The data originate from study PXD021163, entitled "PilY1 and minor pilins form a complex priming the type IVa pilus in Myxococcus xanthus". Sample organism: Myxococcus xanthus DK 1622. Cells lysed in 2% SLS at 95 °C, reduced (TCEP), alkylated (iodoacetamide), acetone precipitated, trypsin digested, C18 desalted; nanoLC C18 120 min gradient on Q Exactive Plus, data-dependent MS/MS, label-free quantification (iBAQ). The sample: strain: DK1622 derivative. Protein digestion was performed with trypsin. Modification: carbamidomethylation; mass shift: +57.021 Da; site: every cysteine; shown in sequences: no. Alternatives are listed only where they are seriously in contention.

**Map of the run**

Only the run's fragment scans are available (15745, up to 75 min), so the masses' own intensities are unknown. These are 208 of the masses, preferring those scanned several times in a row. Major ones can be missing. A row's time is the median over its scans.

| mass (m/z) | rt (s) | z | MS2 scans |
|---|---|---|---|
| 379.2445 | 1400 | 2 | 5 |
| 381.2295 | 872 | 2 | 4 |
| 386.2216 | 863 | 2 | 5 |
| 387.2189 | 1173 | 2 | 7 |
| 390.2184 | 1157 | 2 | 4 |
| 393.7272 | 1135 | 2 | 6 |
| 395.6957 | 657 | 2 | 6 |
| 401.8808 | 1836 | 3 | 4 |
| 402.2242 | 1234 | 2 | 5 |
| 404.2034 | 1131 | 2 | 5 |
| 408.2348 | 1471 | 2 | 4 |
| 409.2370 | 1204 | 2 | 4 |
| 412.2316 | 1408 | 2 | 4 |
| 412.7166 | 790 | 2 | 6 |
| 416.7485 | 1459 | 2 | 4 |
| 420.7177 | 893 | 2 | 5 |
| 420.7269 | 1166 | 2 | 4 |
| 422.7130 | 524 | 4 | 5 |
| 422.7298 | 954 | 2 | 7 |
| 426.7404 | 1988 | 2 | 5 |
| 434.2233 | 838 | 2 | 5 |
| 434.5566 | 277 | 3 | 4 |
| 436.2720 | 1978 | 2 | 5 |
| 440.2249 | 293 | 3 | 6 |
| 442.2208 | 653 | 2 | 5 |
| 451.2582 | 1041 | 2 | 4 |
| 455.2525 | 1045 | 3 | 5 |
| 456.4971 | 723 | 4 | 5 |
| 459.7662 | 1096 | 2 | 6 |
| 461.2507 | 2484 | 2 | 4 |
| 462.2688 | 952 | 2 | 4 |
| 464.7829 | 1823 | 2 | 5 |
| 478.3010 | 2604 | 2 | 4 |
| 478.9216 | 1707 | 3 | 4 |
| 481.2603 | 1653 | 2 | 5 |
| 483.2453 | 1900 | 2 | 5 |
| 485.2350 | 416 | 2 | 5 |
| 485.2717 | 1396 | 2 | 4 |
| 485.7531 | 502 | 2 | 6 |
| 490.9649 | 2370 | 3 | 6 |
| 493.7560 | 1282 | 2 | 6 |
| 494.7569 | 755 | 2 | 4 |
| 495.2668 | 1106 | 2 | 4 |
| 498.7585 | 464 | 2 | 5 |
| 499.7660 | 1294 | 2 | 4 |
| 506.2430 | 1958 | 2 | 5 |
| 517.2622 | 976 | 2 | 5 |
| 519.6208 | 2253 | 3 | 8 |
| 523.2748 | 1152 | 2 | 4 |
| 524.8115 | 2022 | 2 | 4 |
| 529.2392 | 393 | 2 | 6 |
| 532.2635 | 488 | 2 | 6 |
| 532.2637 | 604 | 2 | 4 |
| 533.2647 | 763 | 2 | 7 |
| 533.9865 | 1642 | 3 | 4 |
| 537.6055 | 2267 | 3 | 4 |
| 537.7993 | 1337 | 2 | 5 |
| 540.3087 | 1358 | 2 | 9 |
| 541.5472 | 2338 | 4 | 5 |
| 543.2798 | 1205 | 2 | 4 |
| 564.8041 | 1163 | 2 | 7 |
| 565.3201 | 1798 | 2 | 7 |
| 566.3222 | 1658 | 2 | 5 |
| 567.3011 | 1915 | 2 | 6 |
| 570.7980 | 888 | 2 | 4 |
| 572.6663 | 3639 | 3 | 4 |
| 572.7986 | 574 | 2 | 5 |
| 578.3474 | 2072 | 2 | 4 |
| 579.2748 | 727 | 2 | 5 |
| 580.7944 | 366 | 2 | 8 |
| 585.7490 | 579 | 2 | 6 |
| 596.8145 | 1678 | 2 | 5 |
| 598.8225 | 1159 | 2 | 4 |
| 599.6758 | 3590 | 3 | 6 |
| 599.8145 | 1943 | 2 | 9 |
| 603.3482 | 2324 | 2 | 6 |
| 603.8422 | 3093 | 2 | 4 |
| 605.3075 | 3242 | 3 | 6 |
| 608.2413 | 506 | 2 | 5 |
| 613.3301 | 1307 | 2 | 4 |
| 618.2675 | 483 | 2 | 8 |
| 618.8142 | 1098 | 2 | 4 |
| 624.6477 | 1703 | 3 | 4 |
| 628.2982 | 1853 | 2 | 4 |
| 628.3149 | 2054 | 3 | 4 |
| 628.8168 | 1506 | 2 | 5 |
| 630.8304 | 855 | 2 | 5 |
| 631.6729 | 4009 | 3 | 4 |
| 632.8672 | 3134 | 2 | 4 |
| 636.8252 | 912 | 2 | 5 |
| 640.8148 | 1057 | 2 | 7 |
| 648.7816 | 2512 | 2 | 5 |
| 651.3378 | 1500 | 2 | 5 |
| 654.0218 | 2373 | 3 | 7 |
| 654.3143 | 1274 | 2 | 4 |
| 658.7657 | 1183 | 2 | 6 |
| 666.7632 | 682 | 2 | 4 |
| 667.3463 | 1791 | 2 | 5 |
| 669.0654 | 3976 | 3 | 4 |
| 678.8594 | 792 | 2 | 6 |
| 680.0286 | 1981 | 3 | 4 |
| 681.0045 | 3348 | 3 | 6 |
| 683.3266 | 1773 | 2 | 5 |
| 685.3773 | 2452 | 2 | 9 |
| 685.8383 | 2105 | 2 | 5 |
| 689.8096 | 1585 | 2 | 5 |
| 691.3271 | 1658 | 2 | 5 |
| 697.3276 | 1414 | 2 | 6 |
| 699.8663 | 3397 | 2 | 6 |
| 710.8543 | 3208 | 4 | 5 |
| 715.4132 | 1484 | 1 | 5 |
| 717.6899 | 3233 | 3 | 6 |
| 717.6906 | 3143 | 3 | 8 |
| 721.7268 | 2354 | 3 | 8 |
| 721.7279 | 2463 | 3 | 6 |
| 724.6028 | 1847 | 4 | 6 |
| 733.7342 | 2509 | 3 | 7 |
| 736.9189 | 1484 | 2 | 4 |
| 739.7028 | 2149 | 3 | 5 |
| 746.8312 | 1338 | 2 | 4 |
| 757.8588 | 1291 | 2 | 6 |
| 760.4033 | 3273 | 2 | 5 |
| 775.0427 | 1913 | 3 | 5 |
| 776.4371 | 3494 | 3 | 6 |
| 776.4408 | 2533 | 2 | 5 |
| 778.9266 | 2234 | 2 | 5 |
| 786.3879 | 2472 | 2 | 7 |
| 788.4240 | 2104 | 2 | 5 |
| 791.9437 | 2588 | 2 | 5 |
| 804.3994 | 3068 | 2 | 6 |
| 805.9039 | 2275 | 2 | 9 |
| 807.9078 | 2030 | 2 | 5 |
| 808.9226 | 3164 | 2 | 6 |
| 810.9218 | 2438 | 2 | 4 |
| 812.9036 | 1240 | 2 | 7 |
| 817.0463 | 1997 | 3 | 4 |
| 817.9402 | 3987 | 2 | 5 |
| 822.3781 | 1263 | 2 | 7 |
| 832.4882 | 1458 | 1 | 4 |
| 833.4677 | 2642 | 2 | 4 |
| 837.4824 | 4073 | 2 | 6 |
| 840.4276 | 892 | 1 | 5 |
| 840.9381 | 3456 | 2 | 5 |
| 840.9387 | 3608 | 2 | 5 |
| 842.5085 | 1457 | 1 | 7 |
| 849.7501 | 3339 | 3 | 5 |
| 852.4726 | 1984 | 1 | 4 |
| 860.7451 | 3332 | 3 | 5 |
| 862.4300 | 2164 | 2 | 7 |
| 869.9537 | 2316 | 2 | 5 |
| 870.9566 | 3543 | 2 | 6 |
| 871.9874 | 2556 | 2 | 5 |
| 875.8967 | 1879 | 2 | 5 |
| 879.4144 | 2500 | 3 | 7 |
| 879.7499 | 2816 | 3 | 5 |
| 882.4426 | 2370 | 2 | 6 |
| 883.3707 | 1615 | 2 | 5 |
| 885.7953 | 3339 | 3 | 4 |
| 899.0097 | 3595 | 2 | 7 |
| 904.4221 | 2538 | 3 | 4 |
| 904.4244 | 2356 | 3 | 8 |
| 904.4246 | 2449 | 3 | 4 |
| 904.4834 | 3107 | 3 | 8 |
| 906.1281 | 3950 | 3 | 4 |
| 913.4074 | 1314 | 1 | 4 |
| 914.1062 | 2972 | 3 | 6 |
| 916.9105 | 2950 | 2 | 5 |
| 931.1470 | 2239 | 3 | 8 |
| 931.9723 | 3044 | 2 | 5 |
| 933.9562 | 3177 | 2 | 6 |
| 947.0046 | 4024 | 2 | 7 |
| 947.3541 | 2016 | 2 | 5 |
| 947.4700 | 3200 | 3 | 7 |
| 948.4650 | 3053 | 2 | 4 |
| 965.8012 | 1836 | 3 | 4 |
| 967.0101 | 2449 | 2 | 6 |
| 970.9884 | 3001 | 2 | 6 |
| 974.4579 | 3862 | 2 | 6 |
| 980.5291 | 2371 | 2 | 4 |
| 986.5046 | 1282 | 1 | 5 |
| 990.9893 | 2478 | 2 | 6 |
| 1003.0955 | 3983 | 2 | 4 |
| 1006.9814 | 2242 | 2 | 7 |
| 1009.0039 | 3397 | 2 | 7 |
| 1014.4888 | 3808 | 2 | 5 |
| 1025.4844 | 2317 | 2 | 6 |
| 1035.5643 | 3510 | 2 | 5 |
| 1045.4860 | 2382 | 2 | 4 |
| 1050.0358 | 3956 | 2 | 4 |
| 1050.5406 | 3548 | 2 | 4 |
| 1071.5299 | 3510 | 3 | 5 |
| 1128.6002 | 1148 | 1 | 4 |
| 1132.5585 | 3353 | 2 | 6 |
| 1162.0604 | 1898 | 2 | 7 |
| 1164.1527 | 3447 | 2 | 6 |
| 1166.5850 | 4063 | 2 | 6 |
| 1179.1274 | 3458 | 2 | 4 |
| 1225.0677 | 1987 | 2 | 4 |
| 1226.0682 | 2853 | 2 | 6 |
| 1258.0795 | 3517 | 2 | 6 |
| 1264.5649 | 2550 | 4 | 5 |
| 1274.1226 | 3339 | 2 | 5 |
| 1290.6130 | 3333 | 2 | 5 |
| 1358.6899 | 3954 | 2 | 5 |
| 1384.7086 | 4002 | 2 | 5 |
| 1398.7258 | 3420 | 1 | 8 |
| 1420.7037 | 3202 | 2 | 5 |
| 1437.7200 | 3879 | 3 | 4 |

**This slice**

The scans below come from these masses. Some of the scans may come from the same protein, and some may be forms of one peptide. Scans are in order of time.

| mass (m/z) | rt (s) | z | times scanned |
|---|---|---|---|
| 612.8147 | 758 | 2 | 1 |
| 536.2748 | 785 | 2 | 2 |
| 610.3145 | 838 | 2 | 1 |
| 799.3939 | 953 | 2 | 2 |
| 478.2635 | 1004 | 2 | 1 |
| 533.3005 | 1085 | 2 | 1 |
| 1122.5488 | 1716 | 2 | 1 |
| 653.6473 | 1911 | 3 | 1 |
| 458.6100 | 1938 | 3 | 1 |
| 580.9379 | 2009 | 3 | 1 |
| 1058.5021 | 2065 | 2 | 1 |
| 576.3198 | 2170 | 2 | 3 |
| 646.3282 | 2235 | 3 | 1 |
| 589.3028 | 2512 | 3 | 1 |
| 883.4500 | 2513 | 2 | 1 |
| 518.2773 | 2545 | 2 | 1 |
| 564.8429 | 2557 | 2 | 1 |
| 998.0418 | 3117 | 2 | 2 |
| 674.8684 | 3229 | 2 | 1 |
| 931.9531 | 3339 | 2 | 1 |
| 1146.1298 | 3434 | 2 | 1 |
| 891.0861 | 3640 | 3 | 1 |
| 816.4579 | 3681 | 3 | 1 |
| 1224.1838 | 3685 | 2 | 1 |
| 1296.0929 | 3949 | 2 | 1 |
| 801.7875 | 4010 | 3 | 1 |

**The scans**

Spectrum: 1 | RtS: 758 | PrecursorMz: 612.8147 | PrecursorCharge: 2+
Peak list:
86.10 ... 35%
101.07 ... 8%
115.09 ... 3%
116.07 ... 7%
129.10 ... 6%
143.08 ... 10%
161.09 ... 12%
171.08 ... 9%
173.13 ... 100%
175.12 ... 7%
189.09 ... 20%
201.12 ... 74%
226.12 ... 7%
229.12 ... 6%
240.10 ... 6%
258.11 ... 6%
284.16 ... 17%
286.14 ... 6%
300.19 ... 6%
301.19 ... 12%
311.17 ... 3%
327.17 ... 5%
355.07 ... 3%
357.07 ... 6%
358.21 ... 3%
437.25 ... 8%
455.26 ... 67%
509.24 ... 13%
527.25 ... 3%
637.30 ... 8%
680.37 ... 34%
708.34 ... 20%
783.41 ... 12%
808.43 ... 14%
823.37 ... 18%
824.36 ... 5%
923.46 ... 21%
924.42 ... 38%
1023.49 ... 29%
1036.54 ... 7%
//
Interpretation: STLDGAPQPGPGK - 99%
From: Alpha-2-macroglobulin (MXAN_2974, Q1D840)
Ion assignments:
mz,ion
86.10,imm L/I
101.07,imm Q
129.10,y(1)-H2O
161.09,a(2)
171.08,b(2)-H2O
189.09,b(2)
226.12,internal GAP
284.16,b(3)-H2O
286.14,internal LDG
301.19,y(3)
358.21,y(4)
455.26,y(5)
527.25,b(6)-H2O
680.37,y(7)
808.43,y(9)
923.46,y(10)
1036.54,y(11)

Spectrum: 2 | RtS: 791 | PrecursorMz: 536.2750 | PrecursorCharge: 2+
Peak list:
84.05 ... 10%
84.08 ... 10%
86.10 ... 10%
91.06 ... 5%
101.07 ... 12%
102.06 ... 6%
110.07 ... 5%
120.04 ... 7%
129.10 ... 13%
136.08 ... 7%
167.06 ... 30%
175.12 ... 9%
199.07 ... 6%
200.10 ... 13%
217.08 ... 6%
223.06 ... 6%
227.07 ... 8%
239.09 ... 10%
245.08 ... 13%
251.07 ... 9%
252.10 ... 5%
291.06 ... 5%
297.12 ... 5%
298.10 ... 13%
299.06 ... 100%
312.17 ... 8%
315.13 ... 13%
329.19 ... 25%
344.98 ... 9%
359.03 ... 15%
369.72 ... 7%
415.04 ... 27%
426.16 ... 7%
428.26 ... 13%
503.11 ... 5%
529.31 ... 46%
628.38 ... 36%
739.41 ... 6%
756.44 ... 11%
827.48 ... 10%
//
Interpretation: EDAQVTVGPR - 99%
From: Alpha-2-macroglobulin (MXAN_2974, Q1D840)
Ion assignments:
mz,ion
84.05,imm E-H2O
101.07,imm Q
102.06,a(1)
175.12,y(1)
217.08,a(2)
227.07,b(2)-H2O
245.08,b(2)
298.10,b(3)-H2O
312.17,y(3)-NH3
315.13,internal DAQ
329.19,y(3)
369.72,y(7)-H2O²⁺
426.16,b(4)-H2O
428.26,y(4)
529.31,y(5)
628.38,y(6)
739.41,y(7)-NH3
756.44,y(7)
827.48,y(8)

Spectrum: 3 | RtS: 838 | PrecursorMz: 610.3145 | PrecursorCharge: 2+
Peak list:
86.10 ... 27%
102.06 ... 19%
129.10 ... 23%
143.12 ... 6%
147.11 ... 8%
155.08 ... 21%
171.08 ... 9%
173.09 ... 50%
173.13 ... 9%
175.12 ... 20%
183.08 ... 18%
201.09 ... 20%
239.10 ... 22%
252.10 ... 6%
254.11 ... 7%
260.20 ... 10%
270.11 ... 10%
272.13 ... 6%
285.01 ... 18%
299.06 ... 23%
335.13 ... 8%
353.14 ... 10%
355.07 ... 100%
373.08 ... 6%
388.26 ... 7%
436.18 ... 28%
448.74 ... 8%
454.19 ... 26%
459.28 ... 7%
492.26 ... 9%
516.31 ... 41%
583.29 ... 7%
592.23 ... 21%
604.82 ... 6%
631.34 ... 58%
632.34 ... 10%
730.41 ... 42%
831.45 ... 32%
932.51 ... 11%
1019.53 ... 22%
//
Interpretation: EASTTVDGAQLK - 99%
From: Lipoprotein (MXAN_0447, Q1DF56)
Ion assignments:
mz,ion
86.10,imm L/I
102.06,a(1)
129.10,y(1)-H2O
147.11,y(1)
173.09,a(2)
183.08,b(2)-H2O
201.09,b(2)
260.20,y(2)
270.11,b(3)-H2O
272.13,internal VDG
388.26,y(3)
459.28,y(4)
516.31,y(5)
631.34,y(6)
730.41,y(7)
831.45,y(8)
932.51,y(9)
1019.53,y(10)

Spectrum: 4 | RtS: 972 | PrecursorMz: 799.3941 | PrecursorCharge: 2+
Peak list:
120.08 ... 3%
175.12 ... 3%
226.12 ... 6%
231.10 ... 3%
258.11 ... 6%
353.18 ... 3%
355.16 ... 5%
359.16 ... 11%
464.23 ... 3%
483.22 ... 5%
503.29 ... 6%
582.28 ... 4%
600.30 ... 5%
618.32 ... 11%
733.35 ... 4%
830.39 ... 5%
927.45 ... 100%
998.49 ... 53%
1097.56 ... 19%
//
Interpretation: AATEQVAPPDDQTVR - 99%
From: Cephalosporin hydroxylase family protein (MXAN_4410, Q1D442)
Ion assignments:
mz,ion
175.12,y(1)
226.12,b(3)-H2O
258.11,internal EQ
355.16,b(4)-H2O
359.16,internal TEQ
464.23,y(8)²⁺
483.22,b(5)-H2O
503.29,y(4)
582.28,b(6)-H2O
600.30,b(6)
618.32,y(5)
733.35,y(6)
830.39,y(7)
927.45,y(8)
998.49,y(9)
1097.56,y(10)

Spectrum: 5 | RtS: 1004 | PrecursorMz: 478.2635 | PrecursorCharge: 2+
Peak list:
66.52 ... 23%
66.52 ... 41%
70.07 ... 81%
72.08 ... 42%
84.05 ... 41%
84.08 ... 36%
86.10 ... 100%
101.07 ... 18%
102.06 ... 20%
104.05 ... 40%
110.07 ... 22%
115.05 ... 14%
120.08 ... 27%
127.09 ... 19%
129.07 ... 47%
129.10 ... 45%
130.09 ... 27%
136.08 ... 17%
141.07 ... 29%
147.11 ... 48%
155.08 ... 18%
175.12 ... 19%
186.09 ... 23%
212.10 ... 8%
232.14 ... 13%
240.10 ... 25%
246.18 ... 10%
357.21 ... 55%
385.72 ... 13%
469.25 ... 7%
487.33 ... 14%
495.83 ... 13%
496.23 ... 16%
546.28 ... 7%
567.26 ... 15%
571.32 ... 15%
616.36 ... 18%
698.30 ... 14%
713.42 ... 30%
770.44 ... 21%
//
Interpretation: GGAGPEAGLVK - 99%
From: Alpha-2-macroglobulin (MXAN_2974, Q1D840)
Ion assignments:
mz,ion
70.07,imm P
72.08,imm V
84.05,imm E-H2O
84.08,imm K-NH3
86.10,imm L/I
101.07,internal GA-CO
102.06,imm E
115.05,b(2)
127.09,internal GP-CO
129.07,internal GA
129.10,y(1)-H2O
130.09,y(1)-NH3
147.11,y(1)
155.08,internal GP
186.09,b(3)
246.18,y(2)
357.21,y(7)²⁺
385.72,y(8)²⁺
469.25,p-H2O²⁺
487.33,y(5)
616.36,y(6)
713.42,y(7)
770.44,y(8)

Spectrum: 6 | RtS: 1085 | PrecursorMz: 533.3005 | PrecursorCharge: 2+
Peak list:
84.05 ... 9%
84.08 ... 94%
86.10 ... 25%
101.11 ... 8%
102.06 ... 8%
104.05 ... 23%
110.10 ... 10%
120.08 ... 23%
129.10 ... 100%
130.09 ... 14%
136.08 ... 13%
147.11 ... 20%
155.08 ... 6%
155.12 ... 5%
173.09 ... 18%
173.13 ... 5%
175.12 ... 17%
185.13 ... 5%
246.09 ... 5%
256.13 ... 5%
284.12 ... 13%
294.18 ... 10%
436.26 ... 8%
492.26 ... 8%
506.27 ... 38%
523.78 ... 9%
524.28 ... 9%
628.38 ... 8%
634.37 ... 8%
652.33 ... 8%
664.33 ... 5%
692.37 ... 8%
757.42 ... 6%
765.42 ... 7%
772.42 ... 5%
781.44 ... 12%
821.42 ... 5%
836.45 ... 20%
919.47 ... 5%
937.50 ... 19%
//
Interpretation: KTALTDAAFK - 99%
From: Tetratricopeptide repeat protein (MXAN_2465, Q1D9I8)
Ion assignments:
mz,ion
84.08,imm K-NH3
86.10,imm L/I
101.11,a(1)
120.08,imm F
129.10,y(1)-H2O
130.09,y(1)-NH3
147.11,y(1)
294.18,y(2)
436.26,y(4)
652.33,y(6)
765.42,y(7)
772.42,b(8)
836.45,y(8)
919.47,b(9)
937.50,y(9)

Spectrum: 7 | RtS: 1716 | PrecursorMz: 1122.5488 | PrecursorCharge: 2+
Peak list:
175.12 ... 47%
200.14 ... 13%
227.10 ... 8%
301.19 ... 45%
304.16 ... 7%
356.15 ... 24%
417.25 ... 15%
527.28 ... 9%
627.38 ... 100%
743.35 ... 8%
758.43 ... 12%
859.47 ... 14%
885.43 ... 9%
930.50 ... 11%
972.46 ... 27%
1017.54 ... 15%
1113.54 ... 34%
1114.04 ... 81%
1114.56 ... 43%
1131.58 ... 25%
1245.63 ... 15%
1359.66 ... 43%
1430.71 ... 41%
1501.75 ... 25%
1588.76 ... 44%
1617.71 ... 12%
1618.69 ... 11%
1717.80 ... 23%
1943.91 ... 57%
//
Interpretation: KATPEESAANNNSATMPILER - 99%
From: Adventurous gliding motility protein AgmO (agmO, Q1D9B6)
Ion assignments:
mz,ion
175.12,y(1)
200.14,b(2)
227.10,internal PE
301.19,b(3)
304.16,y(2)
356.15,internal PEE
417.25,y(3)
527.28,b(5)
627.38,y(5)
743.35,b(7)
758.43,y(6)
859.47,y(7)
885.43,b(9)
930.50,y(8)
972.46,y(18)²⁺
1017.54,y(9)
1113.54,p-H2O²⁺
1114.04,p-NH3²⁺
1114.56,y(10)-NH3
1131.58,y(10)
1245.63,y(11)
1359.66,y(12)
1430.71,y(13)
1501.75,y(14)
1588.76,y(15)
1617.71,b(16)
1717.80,y(16)
1943.91,y(18)

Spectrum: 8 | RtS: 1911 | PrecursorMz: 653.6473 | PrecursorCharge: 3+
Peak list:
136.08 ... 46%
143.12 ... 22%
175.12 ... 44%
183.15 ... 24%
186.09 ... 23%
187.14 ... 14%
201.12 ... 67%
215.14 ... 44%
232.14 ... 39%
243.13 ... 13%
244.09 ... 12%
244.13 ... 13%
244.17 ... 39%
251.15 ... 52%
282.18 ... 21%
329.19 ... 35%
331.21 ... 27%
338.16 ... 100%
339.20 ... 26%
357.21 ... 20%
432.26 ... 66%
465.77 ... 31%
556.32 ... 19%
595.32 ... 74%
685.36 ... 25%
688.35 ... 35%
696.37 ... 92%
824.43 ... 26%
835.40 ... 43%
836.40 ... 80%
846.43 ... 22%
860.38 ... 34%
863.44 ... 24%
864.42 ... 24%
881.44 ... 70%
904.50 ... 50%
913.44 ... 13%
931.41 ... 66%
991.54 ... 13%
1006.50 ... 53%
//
Interpretation: LHYETTDAFGQTYTVGR - 99%
From: Alpha-2-macroglobulin (MXAN_2974, Q1D840)
Ion assignments:
mz,ion
136.08,imm Y
175.12,y(1)
186.09,internal GQ
201.12,internal TV
232.14,y(2)
251.15,b(2)
331.21,y(3)
432.26,y(4)
595.32,y(5)
696.37,y(6)
824.43,y(7)
860.38,b(7)
863.44,y(8)-H2O
864.42,y(8)-NH3
881.44,y(8)
931.41,b(8)

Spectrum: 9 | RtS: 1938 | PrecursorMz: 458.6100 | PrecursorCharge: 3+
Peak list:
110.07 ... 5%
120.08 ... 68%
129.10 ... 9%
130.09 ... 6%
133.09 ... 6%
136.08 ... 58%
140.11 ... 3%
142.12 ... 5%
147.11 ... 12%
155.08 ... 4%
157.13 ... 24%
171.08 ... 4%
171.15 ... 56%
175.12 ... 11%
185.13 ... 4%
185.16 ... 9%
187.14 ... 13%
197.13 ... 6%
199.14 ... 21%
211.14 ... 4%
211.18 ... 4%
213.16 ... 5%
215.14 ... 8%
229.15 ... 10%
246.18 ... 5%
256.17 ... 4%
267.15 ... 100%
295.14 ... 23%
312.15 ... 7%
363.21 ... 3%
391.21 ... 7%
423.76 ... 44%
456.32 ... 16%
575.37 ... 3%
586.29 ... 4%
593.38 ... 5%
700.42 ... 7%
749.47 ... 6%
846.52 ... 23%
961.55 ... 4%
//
Interpretation: VVLTDPGVHPLVK - 99%
From: Alpha-2-macroglobulin (MXAN_2974, Q1D840)
Ion assignments:
mz,ion
110.07,imm H
129.10,y(1)-H2O
130.09,y(1)-NH3
147.11,y(1)
171.15,a(2)
199.14,b(2)
229.15,y(2)-NH3
246.18,y(2)
391.21,internal PGVH
423.76,y(8)²⁺
456.32,y(4)
593.38,y(5)
749.47,y(7)
846.52,y(8)
961.55,y(9)

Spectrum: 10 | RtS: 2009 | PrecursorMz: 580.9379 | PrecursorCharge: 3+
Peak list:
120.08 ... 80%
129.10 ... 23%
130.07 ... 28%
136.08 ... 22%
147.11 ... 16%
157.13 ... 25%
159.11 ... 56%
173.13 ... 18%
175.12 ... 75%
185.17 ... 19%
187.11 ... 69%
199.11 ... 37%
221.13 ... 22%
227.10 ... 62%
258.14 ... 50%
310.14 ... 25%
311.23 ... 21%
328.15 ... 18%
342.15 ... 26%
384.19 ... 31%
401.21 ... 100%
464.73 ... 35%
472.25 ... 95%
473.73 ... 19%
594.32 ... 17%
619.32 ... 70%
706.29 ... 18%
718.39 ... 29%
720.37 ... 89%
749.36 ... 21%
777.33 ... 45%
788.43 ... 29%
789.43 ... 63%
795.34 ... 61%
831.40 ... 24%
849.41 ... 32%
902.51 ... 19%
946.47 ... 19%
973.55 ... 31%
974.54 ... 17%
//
Interpretation: DPSHWTAPETFAPER - 99%
From: Cytochrome P450 family protein (MXAN_1743, Q1DBI0)
Ion assignments:
mz,ion
120.08,imm F
175.12,y(1)
199.11,internal PE-CO
227.10,internal PE
310.14,internal PET-H2O
328.15,internal PET
384.19,y(3)-NH3
401.21,y(3)
464.73,y(8)-H2O²⁺
472.25,y(4)
473.73,y(8)²⁺
619.32,y(5)
706.29,b(6)-H2O
720.37,y(6)
777.33,b(7)-H2O
795.34,b(7)
831.40,y(7)-H2O
849.41,y(7)

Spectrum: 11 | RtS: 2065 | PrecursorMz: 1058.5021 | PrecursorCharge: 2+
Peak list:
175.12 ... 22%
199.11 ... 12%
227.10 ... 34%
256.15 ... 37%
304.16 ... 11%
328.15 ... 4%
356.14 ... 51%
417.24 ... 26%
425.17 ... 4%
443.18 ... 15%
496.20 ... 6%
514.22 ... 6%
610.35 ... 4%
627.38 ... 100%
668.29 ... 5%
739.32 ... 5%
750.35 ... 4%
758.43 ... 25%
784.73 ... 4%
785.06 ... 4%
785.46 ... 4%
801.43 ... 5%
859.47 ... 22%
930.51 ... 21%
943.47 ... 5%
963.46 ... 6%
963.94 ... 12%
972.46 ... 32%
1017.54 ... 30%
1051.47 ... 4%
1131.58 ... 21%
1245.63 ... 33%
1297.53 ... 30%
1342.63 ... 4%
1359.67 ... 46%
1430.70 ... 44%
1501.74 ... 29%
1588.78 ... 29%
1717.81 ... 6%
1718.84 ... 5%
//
Relative to scan 7, the neutral mass is about 128.09 Da lighter. The peaks in common include scan 7's y(10), y(11), y(12), y(13), y(14), y(15), y(16) and y(18)²⁺.
Interpretation: ATPEESAANNNSATMPILER - 99%
From: Adventurous gliding motility protein AgmO (agmO, Q1D9B6)
Ion assignments:
mz,ion
175.12,y(1)
199.11,internal TP
227.10,internal PE
304.16,y(2)
328.15,internal TPE
356.14,internal PEE
417.24,y(3)
443.18,internal PEES
514.22,internal PEESA
610.35,y(5)-NH3
627.38,y(5)
668.29,b(7)-H2O
739.32,b(8)-H2O
758.43,y(6)
859.47,y(7)
930.51,y(8)
963.46,y(18)-H2O²⁺
963.94,y(18)-NH3²⁺
972.46,y(18)²⁺
1017.54,y(9)
1131.58,y(10)
1245.63,y(11)
1342.63,y(12)-NH3
1359.67,y(12)
1430.70,y(13)
1501.74,y(14)
1588.78,y(15)
1717.81,y(16)

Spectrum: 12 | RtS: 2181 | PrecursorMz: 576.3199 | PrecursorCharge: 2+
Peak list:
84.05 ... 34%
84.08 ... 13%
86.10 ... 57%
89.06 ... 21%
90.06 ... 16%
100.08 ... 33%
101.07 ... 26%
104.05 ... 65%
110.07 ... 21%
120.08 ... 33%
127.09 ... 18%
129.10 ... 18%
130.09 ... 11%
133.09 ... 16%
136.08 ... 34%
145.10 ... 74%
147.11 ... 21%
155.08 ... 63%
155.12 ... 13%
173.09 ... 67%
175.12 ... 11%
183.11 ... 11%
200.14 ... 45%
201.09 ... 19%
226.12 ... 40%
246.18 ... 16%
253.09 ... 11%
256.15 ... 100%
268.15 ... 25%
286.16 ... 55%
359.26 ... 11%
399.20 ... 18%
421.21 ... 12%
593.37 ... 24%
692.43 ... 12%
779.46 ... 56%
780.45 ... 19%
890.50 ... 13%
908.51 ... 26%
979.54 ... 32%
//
Interpretation: ATAESVYALVK - 99%
From: Alpha-2-macroglobulin (MXAN_2974, Q1D840)
Ion assignments:
mz,ion
84.05,imm E-H2O
84.08,imm K-NH3
86.10,imm L/I
129.10,y(1)-H2O
130.09,y(1)-NH3
136.08,imm Y
145.10,a(2)
147.11,y(1)
155.08,b(2)-H2O
173.09,b(2)
201.09,internal AE
226.12,b(3)-H2O
246.18,y(2)
359.26,y(3)
421.21,internal SVYA
593.37,y(5)
692.43,y(6)
779.46,y(7)
890.50,y(8)-H2O
908.51,y(8)
979.54,y(9)

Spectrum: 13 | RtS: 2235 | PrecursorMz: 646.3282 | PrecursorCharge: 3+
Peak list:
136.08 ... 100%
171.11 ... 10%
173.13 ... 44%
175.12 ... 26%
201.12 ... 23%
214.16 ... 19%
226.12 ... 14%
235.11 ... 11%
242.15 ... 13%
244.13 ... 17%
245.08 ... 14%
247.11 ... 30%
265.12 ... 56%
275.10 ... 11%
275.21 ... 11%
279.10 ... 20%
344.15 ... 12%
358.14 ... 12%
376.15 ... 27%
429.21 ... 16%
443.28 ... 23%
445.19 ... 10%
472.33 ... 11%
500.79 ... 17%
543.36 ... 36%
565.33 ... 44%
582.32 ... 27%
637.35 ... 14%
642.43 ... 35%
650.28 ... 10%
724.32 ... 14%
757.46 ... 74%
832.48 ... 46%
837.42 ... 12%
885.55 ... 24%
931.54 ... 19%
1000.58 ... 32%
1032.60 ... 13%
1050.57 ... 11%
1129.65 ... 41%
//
Interpretation: EYTVEDAPTVSLEDIKK - 90%
From: Transketolase (tkt, Q1CVV7)
Ion assignments:
mz,ion
136.08,imm Y
265.12,a(2)
275.10,b(2)-H2O
275.21,y(2)
344.15,internal VED
376.15,b(3)-H2O
445.19,internal TVED
565.33,y(10)²⁺
832.48,y(7)
931.54,y(8)
1032.60,y(9)
1129.65,y(10)
Looks chimeric with: GAYDKDVAALLR/2 at m/z 646.35, with y(1) 175.12, y(4) 472.33, y(5) 543.36, y(6) 642.43, b(6) 650.28, y(7) 757.46, y(8) 885.55, y(9) 1000.58

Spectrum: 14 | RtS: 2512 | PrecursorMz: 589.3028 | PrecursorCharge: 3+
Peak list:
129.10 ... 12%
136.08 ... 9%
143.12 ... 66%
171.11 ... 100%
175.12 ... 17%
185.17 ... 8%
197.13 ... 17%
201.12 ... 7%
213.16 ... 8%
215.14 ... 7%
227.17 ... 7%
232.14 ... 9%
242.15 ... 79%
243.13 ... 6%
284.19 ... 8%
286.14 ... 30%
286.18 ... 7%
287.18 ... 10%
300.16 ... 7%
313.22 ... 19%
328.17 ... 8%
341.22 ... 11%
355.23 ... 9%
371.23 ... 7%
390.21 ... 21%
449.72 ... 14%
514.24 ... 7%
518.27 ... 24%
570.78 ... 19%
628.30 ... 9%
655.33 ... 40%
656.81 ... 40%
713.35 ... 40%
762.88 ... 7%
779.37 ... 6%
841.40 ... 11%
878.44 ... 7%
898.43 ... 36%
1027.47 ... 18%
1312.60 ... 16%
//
Interpretation: VAAVLGDLEGWHQSAGR - 99%
From: Alpha-2-macroglobulin (MXAN_2974, Q1D840)
Ion assignments:
mz,ion
143.12,a(2)
171.11,b(2)
175.12,y(1)
185.17,internal VL-CO
213.16,internal VL
215.14,internal LE-CO
232.14,y(2)
242.15,b(3)
243.13,internal LE
286.14,internal LGD
300.16,internal LEG
313.22,a(4)
328.17,y(6)²⁺
341.22,b(4)
355.23,internal AAVL
390.21,y(4)
449.72,y(8)²⁺
514.24,y(9)²⁺
518.27,y(5)
570.78,y(10)²⁺
628.30,y(11)²⁺
655.33,y(6)
656.81,y(12)²⁺
713.35,y(13)²⁺
762.88,y(14)²⁺
841.40,y(7)
898.43,y(8)
1027.47,y(9)
1312.60,y(12)

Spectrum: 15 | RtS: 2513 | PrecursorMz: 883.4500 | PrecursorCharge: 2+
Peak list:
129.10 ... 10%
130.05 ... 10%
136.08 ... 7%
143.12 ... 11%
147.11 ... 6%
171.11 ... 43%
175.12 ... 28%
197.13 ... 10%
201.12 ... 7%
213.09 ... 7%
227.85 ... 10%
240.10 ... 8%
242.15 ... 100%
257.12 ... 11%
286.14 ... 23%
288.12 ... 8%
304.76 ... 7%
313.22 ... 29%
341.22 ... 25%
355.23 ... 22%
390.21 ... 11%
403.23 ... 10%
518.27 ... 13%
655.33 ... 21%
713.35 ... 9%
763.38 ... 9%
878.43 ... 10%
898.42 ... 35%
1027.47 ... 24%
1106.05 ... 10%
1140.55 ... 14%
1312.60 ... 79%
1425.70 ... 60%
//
Same neutral mass as scan 14, in a different charge state and at about the same time. Recurring here: that scan's y(1), y(4), y(5), y(6), y(8), y(9), y(12) and y(13)²⁺.
Interpretation: VAAVLGDLEGWHQSAGR - 99%
From: Alpha-2-macroglobulin (MXAN_2974, Q1D840)
Ion assignments:
mz,ion
143.12,a(2)
171.11,b(2)
175.12,y(1)
242.15,b(3)
286.14,internal LGD
313.22,a(4)
341.22,b(4)
355.23,internal AAVL
390.21,y(4)
518.27,y(5)
655.33,y(6)
713.35,y(13)²⁺
898.42,y(8)
1027.47,y(9)
1140.55,y(10)
1312.60,y(12)
1425.70,y(13)

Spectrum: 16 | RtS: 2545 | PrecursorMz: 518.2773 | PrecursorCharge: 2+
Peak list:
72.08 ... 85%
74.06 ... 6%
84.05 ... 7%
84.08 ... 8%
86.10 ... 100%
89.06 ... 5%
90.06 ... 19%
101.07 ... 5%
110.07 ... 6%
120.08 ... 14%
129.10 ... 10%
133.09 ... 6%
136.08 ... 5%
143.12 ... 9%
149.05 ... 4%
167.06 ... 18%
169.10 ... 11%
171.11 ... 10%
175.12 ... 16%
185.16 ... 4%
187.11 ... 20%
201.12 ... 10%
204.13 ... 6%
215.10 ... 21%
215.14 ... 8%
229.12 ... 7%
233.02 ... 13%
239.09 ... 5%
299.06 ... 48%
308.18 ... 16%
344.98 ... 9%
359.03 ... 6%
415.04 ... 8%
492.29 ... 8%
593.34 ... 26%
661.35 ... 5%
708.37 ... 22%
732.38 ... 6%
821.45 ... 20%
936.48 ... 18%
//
Interpretation: VDLDTGFLR - 99%
From: Alpha-2-macroglobulin (MXAN_2974, Q1D840)
Ion assignments:
mz,ion
72.08,imm V
74.06,imm T
86.10,imm L/I
120.08,imm F
175.12,y(1)
187.11,a(2)
201.12,internal DL-CO
215.10,b(2)
229.12,internal DL
492.29,y(4)
593.34,y(5)
708.37,y(6)
821.45,y(7)
936.48,y(8)

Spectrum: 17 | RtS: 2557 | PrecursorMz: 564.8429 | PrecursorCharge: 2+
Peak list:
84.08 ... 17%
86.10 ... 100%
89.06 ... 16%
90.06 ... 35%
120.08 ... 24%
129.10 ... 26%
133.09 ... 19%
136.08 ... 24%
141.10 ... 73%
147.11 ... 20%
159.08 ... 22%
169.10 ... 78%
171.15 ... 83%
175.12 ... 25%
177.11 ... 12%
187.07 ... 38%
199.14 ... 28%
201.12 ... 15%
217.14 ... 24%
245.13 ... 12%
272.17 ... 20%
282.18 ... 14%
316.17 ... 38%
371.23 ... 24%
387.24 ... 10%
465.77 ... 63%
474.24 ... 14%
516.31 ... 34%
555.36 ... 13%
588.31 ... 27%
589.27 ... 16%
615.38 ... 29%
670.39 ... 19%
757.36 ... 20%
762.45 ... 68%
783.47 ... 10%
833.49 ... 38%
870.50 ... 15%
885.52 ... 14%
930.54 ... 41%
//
Interpretation: VVPAFVGQALK - 99%
From: NAD-dependent epimerase/dehydratase family protein (MXAN_3506, Q1D6M3)
Ion assignments:
mz,ion
84.08,imm K-NH3
86.10,imm L/I
120.08,imm F
129.10,y(1)-H2O
141.10,internal PA-CO
147.11,y(1)
169.10,internal PA
171.15,a(2)
199.14,b(2)
316.17,internal PAF
465.77,y(9)²⁺
516.31,y(5)
615.38,y(6)
670.39,b(7)
762.45,y(7)
833.49,y(8)
930.54,y(9)

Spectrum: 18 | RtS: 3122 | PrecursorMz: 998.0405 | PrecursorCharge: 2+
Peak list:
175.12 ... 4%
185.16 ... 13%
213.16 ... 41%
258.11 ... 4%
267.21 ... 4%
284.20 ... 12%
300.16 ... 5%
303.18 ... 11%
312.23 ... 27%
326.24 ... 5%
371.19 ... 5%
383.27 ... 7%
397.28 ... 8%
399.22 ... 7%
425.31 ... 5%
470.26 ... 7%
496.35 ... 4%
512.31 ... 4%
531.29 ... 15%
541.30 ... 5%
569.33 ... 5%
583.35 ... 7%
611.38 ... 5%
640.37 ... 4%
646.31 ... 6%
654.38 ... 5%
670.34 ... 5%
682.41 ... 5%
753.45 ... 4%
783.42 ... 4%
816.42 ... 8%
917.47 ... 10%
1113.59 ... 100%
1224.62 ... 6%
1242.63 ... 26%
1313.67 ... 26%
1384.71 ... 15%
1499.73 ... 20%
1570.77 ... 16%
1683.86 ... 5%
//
Interpretation: VLVLADAAEPVTGIDVEGAR - 99%
From: ATP synthase epsilon chain (atpC, Q1CX38)
Ion assignments:
mz,ion
175.12,y(1)
185.16,a(2)
213.16,b(2)
258.11,internal ADA
284.20,internal VLA
300.16,internal LAD
303.18,y(3)
312.23,b(3)
326.24,internal LVL
371.19,internal LADA
399.22,internal VLAD
425.31,b(4)
496.35,b(5)
531.29,y(5)
611.38,b(6)
646.31,y(6)
682.41,b(7)
753.45,b(8)
816.42,y(8)
917.47,y(9)
1113.59,y(11)
1224.62,y(12)-H2O
1242.63,y(12)
1313.67,y(13)
1384.71,y(14)
1499.73,y(15)
1570.77,y(16)
1683.86,y(17)

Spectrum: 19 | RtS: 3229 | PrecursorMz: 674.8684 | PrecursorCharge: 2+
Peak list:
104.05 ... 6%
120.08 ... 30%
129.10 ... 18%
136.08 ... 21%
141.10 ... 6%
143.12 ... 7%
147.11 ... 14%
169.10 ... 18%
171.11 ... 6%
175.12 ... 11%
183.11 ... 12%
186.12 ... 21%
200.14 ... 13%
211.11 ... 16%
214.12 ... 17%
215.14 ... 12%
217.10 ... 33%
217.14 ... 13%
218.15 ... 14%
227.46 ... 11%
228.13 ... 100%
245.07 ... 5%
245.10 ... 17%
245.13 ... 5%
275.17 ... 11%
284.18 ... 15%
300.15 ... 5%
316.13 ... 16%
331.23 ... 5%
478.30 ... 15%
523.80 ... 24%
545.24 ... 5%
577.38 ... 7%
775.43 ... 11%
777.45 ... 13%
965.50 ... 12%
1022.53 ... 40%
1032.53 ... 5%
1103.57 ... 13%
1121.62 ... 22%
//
Interpretation: INVGGMAEVFIAK - 99%
From: Serine/threonine protein kinase (MXAN_4700, Q1D3A7)
Ion assignments:
mz,ion
104.05,imm M
120.08,imm F
129.10,y(1)-H2O
147.11,y(1)
186.12,internal NV-CO
200.14,a(2)
211.11,b(2)-NH3
214.12,internal NV
218.15,y(2)
228.13,b(2)
300.15,internal AEV
331.23,y(3)
478.30,y(4)
577.38,y(5)
777.45,y(7)
965.50,y(9)
1022.53,y(10)
1121.62,y(11)

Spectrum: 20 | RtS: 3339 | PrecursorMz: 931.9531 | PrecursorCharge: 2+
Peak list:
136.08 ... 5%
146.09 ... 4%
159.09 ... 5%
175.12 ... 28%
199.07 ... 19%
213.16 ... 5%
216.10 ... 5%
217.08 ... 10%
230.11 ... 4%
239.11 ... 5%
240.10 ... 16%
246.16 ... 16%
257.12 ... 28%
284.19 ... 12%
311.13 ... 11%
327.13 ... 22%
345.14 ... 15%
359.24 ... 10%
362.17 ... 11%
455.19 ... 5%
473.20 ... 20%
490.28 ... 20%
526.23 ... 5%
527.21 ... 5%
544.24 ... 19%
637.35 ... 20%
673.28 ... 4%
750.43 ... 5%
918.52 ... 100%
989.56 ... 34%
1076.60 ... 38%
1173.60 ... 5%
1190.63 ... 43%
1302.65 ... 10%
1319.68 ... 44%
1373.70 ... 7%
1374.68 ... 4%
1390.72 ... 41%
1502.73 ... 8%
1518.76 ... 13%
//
Interpretation: DTQQAENSAPALFMLAR - 99%
From: Tetratricopeptide repeat protein (MXAN_2465, Q1D9I8)
Ion assignments:
mz,ion
175.12,y(1)
199.07,b(2)-H2O
217.08,b(2)
230.11,internal TQ
246.16,y(2)
257.12,internal QQ
327.13,b(3)-H2O
345.14,b(3)
359.24,y(3)
455.19,b(4)-H2O
473.20,b(4)
490.28,y(4)
526.23,b(5)-H2O
527.21,b(5)-NH3
544.24,b(5)
637.35,y(5)
673.28,b(6)
750.43,y(6)
918.52,y(8)
989.56,y(9)
1076.60,y(10)
1173.60,y(11)-NH3
1190.63,y(11)
1302.65,y(12)-NH3
1319.68,y(12)
1373.70,y(13)-NH3
1390.72,y(13)
1518.76,y(14)

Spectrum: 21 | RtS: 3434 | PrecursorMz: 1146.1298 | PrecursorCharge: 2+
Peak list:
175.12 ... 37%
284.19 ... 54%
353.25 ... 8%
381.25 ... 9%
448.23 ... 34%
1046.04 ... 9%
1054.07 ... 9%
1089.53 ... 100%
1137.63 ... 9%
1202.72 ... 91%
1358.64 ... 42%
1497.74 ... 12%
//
Interpretation: AIPGIIVLRPGDANEVVESWR - 90%
From: Transketolase (tkt, Q1CVV7)
Ion assignments:
mz,ion
175.12,y(1)
381.25,internal IPGI
448.23,y(3)
1054.07,y(19)²⁺
1089.53,y(9)
1202.72,b(12)
1358.64,y(12)

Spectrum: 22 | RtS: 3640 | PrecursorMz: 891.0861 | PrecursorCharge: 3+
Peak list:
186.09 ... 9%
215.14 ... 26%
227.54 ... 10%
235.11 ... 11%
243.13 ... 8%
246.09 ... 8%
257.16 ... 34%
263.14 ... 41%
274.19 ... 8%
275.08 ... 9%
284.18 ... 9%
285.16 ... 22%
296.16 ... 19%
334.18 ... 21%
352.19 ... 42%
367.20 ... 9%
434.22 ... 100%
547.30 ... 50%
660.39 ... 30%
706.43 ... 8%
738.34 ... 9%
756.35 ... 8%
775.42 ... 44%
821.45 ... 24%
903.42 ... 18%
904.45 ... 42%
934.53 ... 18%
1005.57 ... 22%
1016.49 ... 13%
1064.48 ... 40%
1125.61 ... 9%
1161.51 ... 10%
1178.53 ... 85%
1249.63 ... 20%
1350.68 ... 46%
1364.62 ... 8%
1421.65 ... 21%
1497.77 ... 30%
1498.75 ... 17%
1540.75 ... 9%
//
Interpretation: EIAAQQDFISFGSVNCEDLICVR - 99%
From: Adventurous gliding motility protein AgmO (agmO, Q1D9B6)
Ion assignments:
mz,ion
215.14,a(2)
235.11,internal SF
243.13,b(2)
257.16,y(2)-NH3
274.19,y(2)
275.08,internal NC
296.16,b(3)-H2O
367.20,b(4)-H2O
434.22,y(3)
547.30,y(4)
660.39,y(5)
738.34,b(7)-H2O
756.35,b(7)
775.42,y(6)
903.42,b(8)
904.45,y(7)
1064.48,y(8)
1161.51,y(9)-NH3
1178.53,y(9)
1364.62,y(11)
1421.65,y(12)

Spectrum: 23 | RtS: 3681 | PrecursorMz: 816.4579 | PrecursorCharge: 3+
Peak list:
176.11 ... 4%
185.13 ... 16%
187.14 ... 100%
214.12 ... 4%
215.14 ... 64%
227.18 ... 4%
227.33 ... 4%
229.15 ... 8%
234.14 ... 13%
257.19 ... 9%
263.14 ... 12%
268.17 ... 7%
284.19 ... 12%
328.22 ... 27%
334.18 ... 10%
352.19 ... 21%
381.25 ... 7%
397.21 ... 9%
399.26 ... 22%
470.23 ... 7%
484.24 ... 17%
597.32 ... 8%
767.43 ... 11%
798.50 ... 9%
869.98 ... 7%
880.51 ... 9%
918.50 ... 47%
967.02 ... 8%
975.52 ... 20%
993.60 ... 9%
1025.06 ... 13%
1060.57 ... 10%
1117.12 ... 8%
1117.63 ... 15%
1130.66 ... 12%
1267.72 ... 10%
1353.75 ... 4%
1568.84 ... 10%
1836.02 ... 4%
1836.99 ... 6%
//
Interpretation: TILAVNPGISDVHHLLGIISYSK - 99%
From: Tetratricopeptide repeat protein (MXAN_2465, Q1D9I8)
Ion assignments:
mz,ion
185.13,internal LA
187.14,a(2)
214.12,internal VN
215.14,b(2)
227.18,internal IL
234.14,y(2)
268.17,internal PGI
328.22,b(3)
381.25,b(4)-H2O
397.21,y(3)
399.26,b(4)
470.23,internal PGISD
484.24,y(4)
597.32,y(5)
767.43,y(7)
869.98,y(16)²⁺
880.51,y(8)
918.50,y(17)²⁺
967.02,y(18)-NH3²⁺
975.52,y(18)²⁺
993.60,y(9)
1025.06,y(19)²⁺
1060.57,y(20)²⁺
1117.12,y(21)²⁺
1130.66,y(10)
1267.72,y(11)
1568.84,y(14)
1836.02,y(17)

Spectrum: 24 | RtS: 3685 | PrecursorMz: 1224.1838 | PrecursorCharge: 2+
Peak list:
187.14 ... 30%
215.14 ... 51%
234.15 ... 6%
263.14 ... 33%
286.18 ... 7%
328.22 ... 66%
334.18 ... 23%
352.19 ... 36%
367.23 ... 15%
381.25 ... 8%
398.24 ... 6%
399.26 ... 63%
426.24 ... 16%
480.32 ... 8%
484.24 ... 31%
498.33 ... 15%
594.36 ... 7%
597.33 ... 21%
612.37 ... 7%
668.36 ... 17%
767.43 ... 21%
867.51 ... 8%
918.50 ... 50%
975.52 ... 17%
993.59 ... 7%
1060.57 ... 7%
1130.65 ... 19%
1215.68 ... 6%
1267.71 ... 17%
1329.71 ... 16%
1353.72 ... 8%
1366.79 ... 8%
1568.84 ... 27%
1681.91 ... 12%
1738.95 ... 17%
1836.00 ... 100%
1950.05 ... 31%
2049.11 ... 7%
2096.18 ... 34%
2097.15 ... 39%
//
Same neutral mass as scan 23, at another charge and at about the same time. The peaks in common include scan 23's y(9), y(10), y(11), y(14), y(17), y(17)²⁺, y(18)²⁺ and y(20)²⁺.
Interpretation: TILAVNPGISDVHHLLGIISYSK - 99%
From: Tetratricopeptide repeat protein (MXAN_2465, Q1D9I8)
Ion assignments:
mz,ion
187.14,a(2)
215.14,b(2)
234.15,y(2)
328.22,b(3)
381.25,b(4)-H2O
398.24,internal LAVN
399.26,b(4)
480.32,b(5)-H2O
484.24,y(4)
498.33,b(5)
594.36,b(6)-H2O
597.33,y(5)
612.37,b(6)
767.43,y(7)
918.50,y(17)²⁺
975.52,y(18)²⁺
993.59,y(9)
1060.57,y(20)²⁺
1130.65,y(10)
1215.68,p-NH3²⁺
1267.71,y(11)
1366.79,y(12)
1568.84,y(14)
1681.91,y(15)
1738.95,y(16)
1836.00,y(17)
1950.05,y(18)
2049.11,y(19)

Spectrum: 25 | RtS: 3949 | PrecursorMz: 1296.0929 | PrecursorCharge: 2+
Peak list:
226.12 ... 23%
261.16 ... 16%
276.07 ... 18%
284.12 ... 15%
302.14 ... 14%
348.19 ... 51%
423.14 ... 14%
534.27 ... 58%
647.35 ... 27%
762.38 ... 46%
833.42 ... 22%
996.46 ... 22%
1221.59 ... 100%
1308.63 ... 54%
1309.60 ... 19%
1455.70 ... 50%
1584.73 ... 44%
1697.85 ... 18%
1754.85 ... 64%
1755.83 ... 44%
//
Interpretation: AETFCDLGLEFSPQYADLWSNK - 99%
From: Tetratricopeptide repeat protein (MXAN_2465, Q1D9I8)
Ion assignments:
mz,ion
226.12,internal PQ
261.16,y(2)
276.07,internal CD
284.12,b(3)-H2O
302.14,b(3)
348.19,y(3)
423.14,internal FCD
534.27,y(4)
647.35,y(5)
762.38,y(6)
833.42,y(7)
996.46,y(8)
1221.59,y(10)
1308.63,y(11)
1455.70,y(12)
1584.73,y(13)
1697.85,y(14)
1754.85,y(15)

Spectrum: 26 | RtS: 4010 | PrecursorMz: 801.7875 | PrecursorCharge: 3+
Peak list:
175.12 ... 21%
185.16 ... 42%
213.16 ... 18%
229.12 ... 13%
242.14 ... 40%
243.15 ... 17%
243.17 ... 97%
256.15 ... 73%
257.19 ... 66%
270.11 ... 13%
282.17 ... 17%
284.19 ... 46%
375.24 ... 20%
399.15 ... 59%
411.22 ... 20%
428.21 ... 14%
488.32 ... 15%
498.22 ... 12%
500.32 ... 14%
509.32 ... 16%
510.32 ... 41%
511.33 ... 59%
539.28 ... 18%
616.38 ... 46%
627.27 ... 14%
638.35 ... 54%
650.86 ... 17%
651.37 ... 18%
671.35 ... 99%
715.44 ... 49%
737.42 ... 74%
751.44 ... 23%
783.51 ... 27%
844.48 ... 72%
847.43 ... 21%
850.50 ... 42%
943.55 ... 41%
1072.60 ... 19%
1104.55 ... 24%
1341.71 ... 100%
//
Interpretation: LVPLAEGAVVLPGDEVEVQLSLR - 99%
From: Alpha-2-macroglobulin (MXAN_2974, Q1D840)
Ion assignments:
mz,ion
175.12,y(1)
185.16,a(2)
213.16,b(2)
229.12,internal EV
270.11,internal PGD
375.24,y(3)
399.15,internal PGDE
411.22,internal PLAE
488.32,y(4)
498.22,internal PGDEV
539.28,internal PLAEGA
616.38,y(5)
671.35,y(12)²⁺
715.44,y(6)
751.44,b(8)
844.48,y(7)
850.50,b(9)
943.55,y(8)
1072.60,y(9)
1341.71,y(12)

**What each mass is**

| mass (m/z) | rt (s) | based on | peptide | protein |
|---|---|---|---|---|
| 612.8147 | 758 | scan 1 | STLDGAPQPGPGK | Alpha-2-macroglobulin (Q1D840) |
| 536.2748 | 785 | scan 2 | EDAQVTVGPR | Alpha-2-macroglobulin (Q1D840) |
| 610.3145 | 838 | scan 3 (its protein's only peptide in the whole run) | EASTTVDGAQLK | Lipoprotein (Q1DF56) (rests on one peptide) |
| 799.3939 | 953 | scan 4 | AATEQVAPPDDQTVR | Cephalosporin hydroxylase family protein (Q1D442) |
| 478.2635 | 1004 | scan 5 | GGAGPEAGLVK | Alpha-2-macroglobulin (Q1D840) |
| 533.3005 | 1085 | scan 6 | KTALTDAAFK | Tetratricopeptide repeat protein (Q1D9I8) |
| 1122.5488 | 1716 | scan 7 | KATPEESAANNNSATMPILER | agmO |
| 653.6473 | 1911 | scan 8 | LHYETTDAFGQTYTVGR | Alpha-2-macroglobulin (Q1D840) |
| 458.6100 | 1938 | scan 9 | VVLTDPGVHPLVK | Alpha-2-macroglobulin (Q1D840) |
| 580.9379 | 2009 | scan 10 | DPSHWTAPETFAPER | Cytochrome P450 family protein (Q1DBI0) |
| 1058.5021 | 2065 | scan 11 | ATPEESAANNNSATMPILER | agmO |
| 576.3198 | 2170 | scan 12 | ATAESVYALVK | Alpha-2-macroglobulin (Q1D840) |
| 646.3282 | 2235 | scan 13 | EYTVEDAPTVSLEDIKK | tkt |
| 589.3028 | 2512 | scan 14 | VAAVLGDLEGWHQSAGR | Alpha-2-macroglobulin (Q1D840) |
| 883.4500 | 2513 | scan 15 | VAAVLGDLEGWHQSAGR | Alpha-2-macroglobulin (Q1D840) |
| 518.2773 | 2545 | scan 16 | VDLDTGFLR | Alpha-2-macroglobulin (Q1D840) |
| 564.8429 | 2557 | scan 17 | VVPAFVGQALK | NAD-dependent epimerase/dehydratase family protein (Q1D6M3) |
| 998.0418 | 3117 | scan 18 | VLVLADAAEPVTGIDVEGAR | atpC |
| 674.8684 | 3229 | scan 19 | INVGGMAEVFIAK | Serine/threonine protein kinase (Q1D3A7) |
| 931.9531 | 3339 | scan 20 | DTQQAENSAPALFMLAR | Tetratricopeptide repeat protein (Q1D9I8) |
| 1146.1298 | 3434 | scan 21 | AIPGIIVLRPGDANEVVESWR | tkt |
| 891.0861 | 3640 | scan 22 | EIAAQQDFISFGSVNCEDLICVR | agmO |
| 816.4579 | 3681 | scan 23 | TILAVNPGISDVHHLLGIISYSK | Tetratricopeptide repeat protein (Q1D9I8) |
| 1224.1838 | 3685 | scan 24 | TILAVNPGISDVHHLLGIISYSK | Tetratricopeptide repeat protein (Q1D9I8) |
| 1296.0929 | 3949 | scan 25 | AETFCDLGLEFSPQYADLWSNK | Tetratricopeptide repeat protein (Q1D9I8) |
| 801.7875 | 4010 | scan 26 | LVPLAEGAVVLPGDEVEVQLSLR | Alpha-2-macroglobulin (Q1D840) |

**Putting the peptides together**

- Scans 1, 2, 5, 8, 9, 12, 14, 15, 16 and 26: 9 peptides of Alpha-2-macroglobulin (MXAN_2974, Q1D840). These scans cover residues 235-264, 810-818, 830-842, 932-948, 1534-1544, 1772-1782, 1794-1803 and 1886-1908 of its 2008 residues.
- Scans 6, 20, 23, 24 and 25: 4 peptides of Tetratricopeptide repeat protein (MXAN_2465, Q1D9I8). These scans cover residues 9-30, 117-139, 206-215 and 219-235 of its 312 residues.
- Scans 7, 11 and 22: 3 peptides of Adventurous gliding motility protein AgmO (agmO, Q1D9B6). These scans cover residues 47-90 of its 184 residues.
- Scans 13 and 21: 2 peptides of Transketolase (tkt, Q1CVV7). These scans cover residues 89-105 and 499-519 of its 687 residues.